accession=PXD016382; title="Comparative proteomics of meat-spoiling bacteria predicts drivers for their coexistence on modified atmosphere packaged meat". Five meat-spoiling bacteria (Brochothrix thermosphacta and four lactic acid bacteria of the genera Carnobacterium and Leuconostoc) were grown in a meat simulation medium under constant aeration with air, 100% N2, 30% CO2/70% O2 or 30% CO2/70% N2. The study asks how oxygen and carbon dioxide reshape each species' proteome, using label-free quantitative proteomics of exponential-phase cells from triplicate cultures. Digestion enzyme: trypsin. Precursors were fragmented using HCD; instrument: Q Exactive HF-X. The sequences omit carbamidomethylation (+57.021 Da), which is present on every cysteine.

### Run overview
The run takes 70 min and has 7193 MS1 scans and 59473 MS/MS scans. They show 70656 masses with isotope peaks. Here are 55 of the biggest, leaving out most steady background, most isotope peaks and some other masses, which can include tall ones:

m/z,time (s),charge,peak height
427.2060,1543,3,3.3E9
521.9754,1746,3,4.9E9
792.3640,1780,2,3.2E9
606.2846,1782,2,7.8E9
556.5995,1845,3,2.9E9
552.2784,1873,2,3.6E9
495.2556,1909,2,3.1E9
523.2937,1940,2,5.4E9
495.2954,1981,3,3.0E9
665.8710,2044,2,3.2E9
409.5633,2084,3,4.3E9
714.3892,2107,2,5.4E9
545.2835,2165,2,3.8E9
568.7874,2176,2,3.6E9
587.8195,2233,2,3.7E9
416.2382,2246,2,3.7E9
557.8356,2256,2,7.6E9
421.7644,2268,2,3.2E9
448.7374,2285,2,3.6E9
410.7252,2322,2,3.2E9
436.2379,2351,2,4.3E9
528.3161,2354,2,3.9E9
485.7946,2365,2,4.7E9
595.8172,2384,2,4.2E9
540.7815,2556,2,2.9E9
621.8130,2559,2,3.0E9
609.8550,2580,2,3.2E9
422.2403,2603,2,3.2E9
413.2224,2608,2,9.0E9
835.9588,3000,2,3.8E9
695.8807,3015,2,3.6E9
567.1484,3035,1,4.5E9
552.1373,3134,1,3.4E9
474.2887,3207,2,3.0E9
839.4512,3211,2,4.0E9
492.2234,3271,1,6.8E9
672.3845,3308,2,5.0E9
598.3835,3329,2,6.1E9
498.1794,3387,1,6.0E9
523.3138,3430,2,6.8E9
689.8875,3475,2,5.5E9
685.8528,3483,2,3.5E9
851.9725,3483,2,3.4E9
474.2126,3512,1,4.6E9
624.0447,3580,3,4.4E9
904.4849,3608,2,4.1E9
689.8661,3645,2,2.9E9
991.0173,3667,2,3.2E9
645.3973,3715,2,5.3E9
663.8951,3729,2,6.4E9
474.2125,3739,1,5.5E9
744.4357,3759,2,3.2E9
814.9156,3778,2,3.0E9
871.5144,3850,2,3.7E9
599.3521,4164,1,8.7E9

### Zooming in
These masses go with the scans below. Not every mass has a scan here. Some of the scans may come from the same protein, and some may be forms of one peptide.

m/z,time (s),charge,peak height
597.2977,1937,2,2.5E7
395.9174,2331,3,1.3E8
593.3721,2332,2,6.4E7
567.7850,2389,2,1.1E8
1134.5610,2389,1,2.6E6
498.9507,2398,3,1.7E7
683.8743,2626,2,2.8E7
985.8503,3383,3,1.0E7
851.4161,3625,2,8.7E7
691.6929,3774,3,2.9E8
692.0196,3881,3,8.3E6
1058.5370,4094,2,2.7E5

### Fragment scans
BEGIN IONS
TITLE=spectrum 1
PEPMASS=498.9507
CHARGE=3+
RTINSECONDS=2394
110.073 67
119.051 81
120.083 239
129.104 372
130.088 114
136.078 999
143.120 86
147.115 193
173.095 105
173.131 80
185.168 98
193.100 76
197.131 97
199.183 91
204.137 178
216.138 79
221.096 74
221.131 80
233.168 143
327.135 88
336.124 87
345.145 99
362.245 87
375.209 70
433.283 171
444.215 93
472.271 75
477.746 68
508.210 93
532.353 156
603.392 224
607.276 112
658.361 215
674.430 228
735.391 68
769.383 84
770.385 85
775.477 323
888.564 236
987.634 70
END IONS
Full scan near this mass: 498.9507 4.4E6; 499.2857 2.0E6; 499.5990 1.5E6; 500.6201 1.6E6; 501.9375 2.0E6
Fragment assignments: y1-18 (129.104), y1-17 (130.088), immonium Y (136.078), y1 (147.115), TA internal (173.095), a2 (193.100), SK internal (216.138), b2 (221.096), b3 (336.124), GDTA internal (345.145), y3 (362.245), y4 (433.283), b5 (508.210), y5 (532.353), y6 (603.392), b6 (607.276), y7 (674.430), y8 (775.477), y9 (888.564), y10 (987.634)
ID: YGDTAVLTAAVASKK
Conf.: secure
Competing matches: none close
From: Polyribonucleotide nucleotidyltransferase (pnp, A0AAW8RAW8)

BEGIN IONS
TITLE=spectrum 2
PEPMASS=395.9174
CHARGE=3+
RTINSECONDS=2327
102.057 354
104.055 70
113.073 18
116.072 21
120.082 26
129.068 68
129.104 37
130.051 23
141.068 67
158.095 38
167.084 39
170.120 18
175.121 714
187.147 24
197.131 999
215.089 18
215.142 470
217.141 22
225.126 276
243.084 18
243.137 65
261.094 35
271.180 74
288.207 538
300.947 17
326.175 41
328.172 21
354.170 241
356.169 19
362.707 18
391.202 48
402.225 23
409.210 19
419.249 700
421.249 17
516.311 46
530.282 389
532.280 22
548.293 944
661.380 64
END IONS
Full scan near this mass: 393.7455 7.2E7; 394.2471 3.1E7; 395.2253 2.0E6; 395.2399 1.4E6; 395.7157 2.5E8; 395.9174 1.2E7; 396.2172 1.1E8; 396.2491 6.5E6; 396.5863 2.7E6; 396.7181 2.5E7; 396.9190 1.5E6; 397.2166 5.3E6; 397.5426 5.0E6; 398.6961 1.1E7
Fragment assignments: a2 (187.147), b2-18 (197.131), b2 (215.142), b8-18(2+) (419.249), y5 (516.311)
ID: TLKVEVGQLAK
Conf.: uncertain
Competing matches: none close
From: Polyribonucleotide nucleotidyltransferase (pnp, A0AAW8RAW8), if the peptide is right

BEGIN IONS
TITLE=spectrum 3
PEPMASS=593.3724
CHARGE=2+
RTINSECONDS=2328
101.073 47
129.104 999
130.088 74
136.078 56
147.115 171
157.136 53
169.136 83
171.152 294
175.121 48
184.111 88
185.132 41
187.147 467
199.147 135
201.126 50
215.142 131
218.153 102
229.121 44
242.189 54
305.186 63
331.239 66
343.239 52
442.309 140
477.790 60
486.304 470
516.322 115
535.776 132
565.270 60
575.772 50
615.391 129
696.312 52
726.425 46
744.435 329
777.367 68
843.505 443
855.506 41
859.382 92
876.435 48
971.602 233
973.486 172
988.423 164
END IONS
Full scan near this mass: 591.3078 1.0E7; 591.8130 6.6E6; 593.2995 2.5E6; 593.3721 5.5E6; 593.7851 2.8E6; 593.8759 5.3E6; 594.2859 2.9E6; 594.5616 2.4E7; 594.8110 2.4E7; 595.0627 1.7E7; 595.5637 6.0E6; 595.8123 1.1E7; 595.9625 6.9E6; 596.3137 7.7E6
Fragment assignments: immonium Q (101.073), y1-18 (129.104), y1-17 (130.088), y1 (147.115), LA-28 internal (157.136), LA internal (185.132), a2 (187.147), y2-17 (201.126), b2 (215.142), y2 (218.153), VE internal (229.121), LK internal (242.189), y3 (331.239), b3 (343.239), b4 (442.309), y9-17(2+) (477.790), y9(2+) (486.304), y5 (516.322), y6 (615.391), y7-18 (726.425), y7 (744.435), y8 (843.505), b8 (855.506), y9 (971.602)
ID: TLKVEVGQLAK
Conf.: secure
Competing matches: none close
From: Polyribonucleotide nucleotidyltransferase (pnp, A0AAW8RAW8)
Probably co-isolated: VVEYMMETGK, 2+, precursor 593.79. Ions: b2 (199.147), y3 (305.186), y5 (565.270), y6 (696.312), y7 (859.382), y8 (988.423)

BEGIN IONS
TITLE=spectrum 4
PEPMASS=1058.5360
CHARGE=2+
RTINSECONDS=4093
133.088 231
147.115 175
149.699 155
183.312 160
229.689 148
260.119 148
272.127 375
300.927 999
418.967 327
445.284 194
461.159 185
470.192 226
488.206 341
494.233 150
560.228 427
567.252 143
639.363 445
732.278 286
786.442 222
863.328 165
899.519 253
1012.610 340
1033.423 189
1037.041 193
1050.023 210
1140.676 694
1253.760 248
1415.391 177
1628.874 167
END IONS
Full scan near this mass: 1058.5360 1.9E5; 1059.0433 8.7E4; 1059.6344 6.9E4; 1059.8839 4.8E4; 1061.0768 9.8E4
Fragment assignments: y1 (147.115), b2 (272.127), y4 (445.284), SEED internal (461.159), b4-18 (470.192), b4 (488.206), y6 (639.363), b6 (732.278), y7 (786.442), b7 (863.328), y8 (899.519), y9 (1012.610), b9 (1033.423), precursor-17(2+) (1050.023), y11 (1140.676), y12 (1253.760), y15 (1628.874)
ID: [+43.0058]-EVSEEDMLGALLFGHNAIK
Conf.: uncertain
Competing matches: [+43.0058]-EVSEEDMLGALIFGHNAIK [uncertain]
These differ only by I and L, which have the same mass.
From: a variant or close relative of Polyribonucleotide nucleotidyltransferase (pnp, A0AAW8RAW8)

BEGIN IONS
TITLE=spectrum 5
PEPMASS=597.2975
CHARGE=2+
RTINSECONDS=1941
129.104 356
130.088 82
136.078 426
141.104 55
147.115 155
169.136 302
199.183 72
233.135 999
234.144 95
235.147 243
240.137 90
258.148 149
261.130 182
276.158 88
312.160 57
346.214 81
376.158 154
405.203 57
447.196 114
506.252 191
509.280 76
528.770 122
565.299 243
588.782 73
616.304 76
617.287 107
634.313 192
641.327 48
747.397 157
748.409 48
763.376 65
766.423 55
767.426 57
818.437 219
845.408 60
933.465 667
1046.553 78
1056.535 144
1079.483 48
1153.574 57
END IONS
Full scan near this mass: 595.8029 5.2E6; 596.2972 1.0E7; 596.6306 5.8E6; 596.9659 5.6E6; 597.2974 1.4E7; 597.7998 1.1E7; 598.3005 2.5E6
Fragment assignments: y1-18 (129.104), y1-17 (130.088), y1 (147.115), a2 (233.135), y2-18 (258.148), b2 (261.130), y2 (276.158), b3-64 (312.160), b3 (376.158), y3 (405.203), b4 (447.196), y4 (506.252), precursor-64(2+) (565.299), precursor-17(2+) (588.782), y5-18 (616.304), y5-17 (617.287), y5 (634.313), y6 (747.397), y7 (818.437), y8 (933.465), y9 (1046.553)
ID: M[+15.9949]IDAIQTEEK
Conf.: secure
Competing matches: none close
From: Polyribonucleotide nucleotidyltransferase (pnp, A0AAW8RAW8)

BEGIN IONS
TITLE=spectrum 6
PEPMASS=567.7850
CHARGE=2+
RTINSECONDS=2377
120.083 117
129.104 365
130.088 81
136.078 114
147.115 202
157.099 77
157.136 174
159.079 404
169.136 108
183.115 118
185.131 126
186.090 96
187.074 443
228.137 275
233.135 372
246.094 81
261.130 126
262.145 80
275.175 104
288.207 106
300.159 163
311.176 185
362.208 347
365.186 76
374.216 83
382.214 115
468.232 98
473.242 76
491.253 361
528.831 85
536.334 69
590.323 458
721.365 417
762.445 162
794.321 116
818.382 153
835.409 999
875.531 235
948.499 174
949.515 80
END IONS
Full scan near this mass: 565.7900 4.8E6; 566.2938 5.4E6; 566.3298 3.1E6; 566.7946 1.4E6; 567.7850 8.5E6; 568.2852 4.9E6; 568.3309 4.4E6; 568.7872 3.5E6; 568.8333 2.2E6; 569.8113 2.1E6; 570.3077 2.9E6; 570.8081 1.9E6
Fragment assignments: y1-18 (129.104), y1-17 (130.088), y1 (147.115), AI-28 internal (157.136), a2 (159.079), AI internal (185.131), b2 (187.074), IN internal (228.137), NM internal (246.094), y3 (275.175), b3 (300.159), y4 (362.208), y5-18 (473.242), y5 (491.253), y6 (590.323), y7 (721.365), y8-17 (818.382), y8 (835.409), y9 (948.499)
ID: DAINMVESGAK
Conf.: secure
Competing matches: none close
From: Polyribonucleotide nucleotidyltransferase (pnp, A0AAW8RAW8)

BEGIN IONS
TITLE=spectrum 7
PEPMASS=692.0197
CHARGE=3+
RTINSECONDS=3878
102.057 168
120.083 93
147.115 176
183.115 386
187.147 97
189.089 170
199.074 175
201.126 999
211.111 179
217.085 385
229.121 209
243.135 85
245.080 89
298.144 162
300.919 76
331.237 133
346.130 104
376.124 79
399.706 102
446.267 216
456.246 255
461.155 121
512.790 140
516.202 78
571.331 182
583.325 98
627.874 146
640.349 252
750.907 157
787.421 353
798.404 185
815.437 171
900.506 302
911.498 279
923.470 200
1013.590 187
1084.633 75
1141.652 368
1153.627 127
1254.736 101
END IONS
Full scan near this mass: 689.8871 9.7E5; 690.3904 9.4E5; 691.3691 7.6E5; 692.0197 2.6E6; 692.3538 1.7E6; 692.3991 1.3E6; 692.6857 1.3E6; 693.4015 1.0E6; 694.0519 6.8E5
Fragment assignments: a1 (102.057), immonium F (120.083), y1 (147.115), SE-28 internal (189.089), SE-18 internal (199.074), a2 (201.126), b2-18 (211.111), SE internal (217.085), b2 (229.121), ED internal (245.080), b3-18 (298.144), y3 (331.237), SEE internal (346.130), EDM internal (376.124), y4 (446.267), SEED internal (461.155), y11(2+) (571.331), y5 (583.325), y12(2+) (627.874), y6 (640.349), y14(2+) (750.907), y7 (787.421), y15(2+) (815.437), y8 (900.506), y17(2+) (923.470), y9 (1013.590), y10 (1084.633), y11 (1141.652), y12 (1254.736)
ID: EVSEEDMLGALLFGHN[+0.9840]AIK
Conf.: uncertain
Competing matches: EVSEEDMLGALIFGHN[+0.9840]AIK [uncertain]
These differ only by I and L, which have the same mass.
From: a variant or close relative of Polyribonucleotide nucleotidyltransferase (pnp, A0AAW8RAW8)

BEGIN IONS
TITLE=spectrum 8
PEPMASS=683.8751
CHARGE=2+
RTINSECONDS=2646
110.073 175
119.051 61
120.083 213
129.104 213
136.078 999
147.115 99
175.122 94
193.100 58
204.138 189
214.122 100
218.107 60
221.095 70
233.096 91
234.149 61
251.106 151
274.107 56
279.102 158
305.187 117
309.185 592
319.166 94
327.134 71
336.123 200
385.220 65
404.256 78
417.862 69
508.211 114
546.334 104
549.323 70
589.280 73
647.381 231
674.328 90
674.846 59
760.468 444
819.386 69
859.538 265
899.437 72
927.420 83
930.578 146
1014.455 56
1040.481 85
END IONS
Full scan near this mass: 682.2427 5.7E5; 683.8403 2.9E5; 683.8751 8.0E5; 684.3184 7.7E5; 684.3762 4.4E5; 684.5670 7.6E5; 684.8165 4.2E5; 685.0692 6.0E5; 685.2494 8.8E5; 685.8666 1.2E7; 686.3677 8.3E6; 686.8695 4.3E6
Against scan 1, the neutral mass is about 128.09 Da lighter. The peaks in common include scan 1's b2, b3, b5 and y1. Shifted by that mass: that scan's y3 to 234.149 (y2 here), y4 to 305.187 (y3 here), y5 to 404.256 (y4 here), y7 to 546.334 (y6 here), y8 to 647.381 (y7 here).
Fragment assignments: y1-18 (129.104), immonium Y (136.078), y1 (147.115), a2 (193.100), b2 (221.095), y2 (234.149), GDT internal (274.107), y3 (305.187), b3 (336.123), y4 (404.256), b5 (508.211), y6 (546.334), y7 (647.381), y8 (760.468), y9 (859.538), y10 (930.578)
ID: YGDTAVLTAAVASK
Conf.: secure
Competing matches: none close
From: Polyribonucleotide nucleotidyltransferase (pnp, A0AAW8RAW8)

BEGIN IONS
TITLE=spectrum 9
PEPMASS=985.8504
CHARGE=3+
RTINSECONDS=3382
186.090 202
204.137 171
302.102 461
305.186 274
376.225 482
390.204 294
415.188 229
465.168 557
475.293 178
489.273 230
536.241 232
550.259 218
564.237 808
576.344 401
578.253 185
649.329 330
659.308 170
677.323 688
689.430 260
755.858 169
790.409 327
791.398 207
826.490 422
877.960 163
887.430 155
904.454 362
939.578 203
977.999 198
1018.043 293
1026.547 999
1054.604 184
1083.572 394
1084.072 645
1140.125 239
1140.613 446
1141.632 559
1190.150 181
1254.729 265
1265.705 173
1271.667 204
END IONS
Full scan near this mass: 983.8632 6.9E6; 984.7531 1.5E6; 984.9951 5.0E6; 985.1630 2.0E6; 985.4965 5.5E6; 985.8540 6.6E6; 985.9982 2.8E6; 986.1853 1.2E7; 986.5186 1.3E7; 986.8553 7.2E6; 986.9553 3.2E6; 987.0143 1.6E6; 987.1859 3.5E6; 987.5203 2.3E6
Fragment assignments: N[+0.9840]GE internal (302.102), y3 (305.186), y4 (376.225), b4 (415.188), N[+0.9840]GEY internal (465.168), y5 (475.293), a5 (550.259), y6 (576.344), b5 (578.253), a6 (649.329), b6-18 (659.308), b6 (677.323), y7 (689.430), b7 (790.409), y8 (826.490), y16(2+) (877.960), b8-17 (887.430), b8 (904.454), y9 (939.578), y19-17(2+) (1018.043), y19(2+) (1026.547), y10 (1054.604), y20(2+) (1083.572), y20(2+) M+1 (1084.072), y21(2+) (1140.125), y11 (1141.632), y12 (1254.729)
ID: IN[+0.9840]GEYVINPTVEQNELSDIHLTVAGTK
Conf.: probable
Competing matches: none close
From: Polyribonucleotide nucleotidyltransferase (pnp, A0AAW8RAW8)

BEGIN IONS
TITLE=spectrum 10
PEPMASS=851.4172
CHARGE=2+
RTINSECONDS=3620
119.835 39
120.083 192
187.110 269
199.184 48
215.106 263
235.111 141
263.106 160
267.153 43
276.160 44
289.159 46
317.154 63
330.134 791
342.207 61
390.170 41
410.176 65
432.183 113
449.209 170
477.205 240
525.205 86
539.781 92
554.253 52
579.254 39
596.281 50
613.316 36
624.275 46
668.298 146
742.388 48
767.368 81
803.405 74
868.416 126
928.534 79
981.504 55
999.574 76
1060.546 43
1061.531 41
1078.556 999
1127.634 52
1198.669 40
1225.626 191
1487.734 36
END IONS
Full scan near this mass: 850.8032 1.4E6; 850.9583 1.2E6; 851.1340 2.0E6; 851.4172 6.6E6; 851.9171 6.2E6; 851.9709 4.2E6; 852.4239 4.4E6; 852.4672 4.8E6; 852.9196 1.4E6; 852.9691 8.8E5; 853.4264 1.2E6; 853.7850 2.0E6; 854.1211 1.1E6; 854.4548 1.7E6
Fragment assignments: immonium F (120.083), a2 (187.110), b2 (215.106), DF-28 internal (235.111), DF internal (263.106), y2 (276.160), b3 (330.134), DFF internal (410.176), a4 (449.209), b4 (477.205), y9(2+) (539.781), y4 (554.253), a5 (596.281), y10(2+) (613.316), b5 (624.275), y5 (668.298), y6 (767.368), y7 (868.416), y8 (981.504), y9-18 (1060.546), y9-17 (1061.531), y9 (1078.556), y10 (1225.626), y12 (1487.734)
ID: DVDFFPLTVNYDEK
Conf.: secure
Competing matches: none close
From: Polyribonucleotide nucleotidyltransferase (pnp, A0AAW8RAW8)
Probably co-isolated: LLDYAQAGDNIGALLR, 2+, precursor 851.97. Ions: b3 (342.207), y9 (928.534), y10 (999.574), y11 (1127.634), y12 (1198.669)

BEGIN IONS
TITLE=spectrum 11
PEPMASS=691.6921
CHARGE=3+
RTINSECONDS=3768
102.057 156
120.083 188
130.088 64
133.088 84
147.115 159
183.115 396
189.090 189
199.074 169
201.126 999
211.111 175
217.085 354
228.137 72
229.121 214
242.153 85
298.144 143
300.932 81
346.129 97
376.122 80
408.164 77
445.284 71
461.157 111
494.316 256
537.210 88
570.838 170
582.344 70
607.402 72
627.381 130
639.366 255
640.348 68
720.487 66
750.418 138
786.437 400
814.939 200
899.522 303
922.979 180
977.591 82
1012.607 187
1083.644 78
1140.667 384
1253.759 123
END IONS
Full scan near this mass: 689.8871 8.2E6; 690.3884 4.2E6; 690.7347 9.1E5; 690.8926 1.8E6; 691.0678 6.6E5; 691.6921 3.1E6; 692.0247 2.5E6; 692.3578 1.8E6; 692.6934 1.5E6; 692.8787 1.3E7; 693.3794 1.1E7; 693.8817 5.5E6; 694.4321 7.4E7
Fragment assignments: a1 (102.057), immonium F (120.083), y1-17 (130.088), y1 (147.115), SE-28 internal (189.090), SE-18 internal (199.074), a2 (201.126), b2-18 (211.111), SE internal (217.085), b2 (229.121), LGA internal (242.153), b3-18 (298.144), SEE internal (346.129), EDM internal (376.122), y4 (445.284), SEED internal (461.157), y11(2+) (570.838), y5 (582.344), y12(2+) (627.381), y6 (639.366), y14(2+) (750.418), y7 (786.437), y15(2+) (814.939), y8 (899.522), y17(2+) (922.979), y9 (1012.607), y10 (1083.644), y11 (1140.667), y12 (1253.759)
ID: EVSEEDMLGALLFGHNAIK
Conf.: uncertain
Competing matches: EVSEEDMLGALIFGHNAIK [uncertain]
These differ only by I and L, which have the same mass.
From: a variant or close relative of Polyribonucleotide nucleotidyltransferase (pnp, A0AAW8RAW8)

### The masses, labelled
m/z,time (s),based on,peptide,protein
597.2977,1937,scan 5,M[+15.9949]IDAIQTEEK,pnp
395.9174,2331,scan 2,TLKVEVGQLAK (uncertain),"pnp, if the peptide is right"
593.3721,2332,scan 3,TLKVEVGQLAK,pnp
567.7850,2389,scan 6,DAINMVESGAK,pnp
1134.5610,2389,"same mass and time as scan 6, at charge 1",DAINMVESGAK,pnp
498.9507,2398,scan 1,YGDTAVLTAAVASKK,pnp
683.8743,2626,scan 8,YGDTAVLTAAVASK,pnp
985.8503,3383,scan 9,IN[+0.9840]GEYVINPTVEQNELSDIHLTVAGTK,pnp
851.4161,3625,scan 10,DVDFFPLTVNYDEK,pnp
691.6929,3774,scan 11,EVSEEDMLGALLFGHNAIK (I or L uncertain),a variant or close relative of pnp
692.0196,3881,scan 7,EVSEEDMLGALLFGHN[+0.9840]AIK (I or L uncertain),a variant or close relative of pnp
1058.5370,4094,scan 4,[+43.0058]-EVSEEDMLGALLFGHNAIK (I or L uncertain),a variant or close relative of pnp

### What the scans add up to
- Scans 1, 3, 4, 5, 6, 7, 8, 9, 10 and 11: 8 peptides of Polyribonucleotide nucleotidyltransferase (pnp, A0AAW8RAW8) or of its close relatives. Scan 2 may belong here too.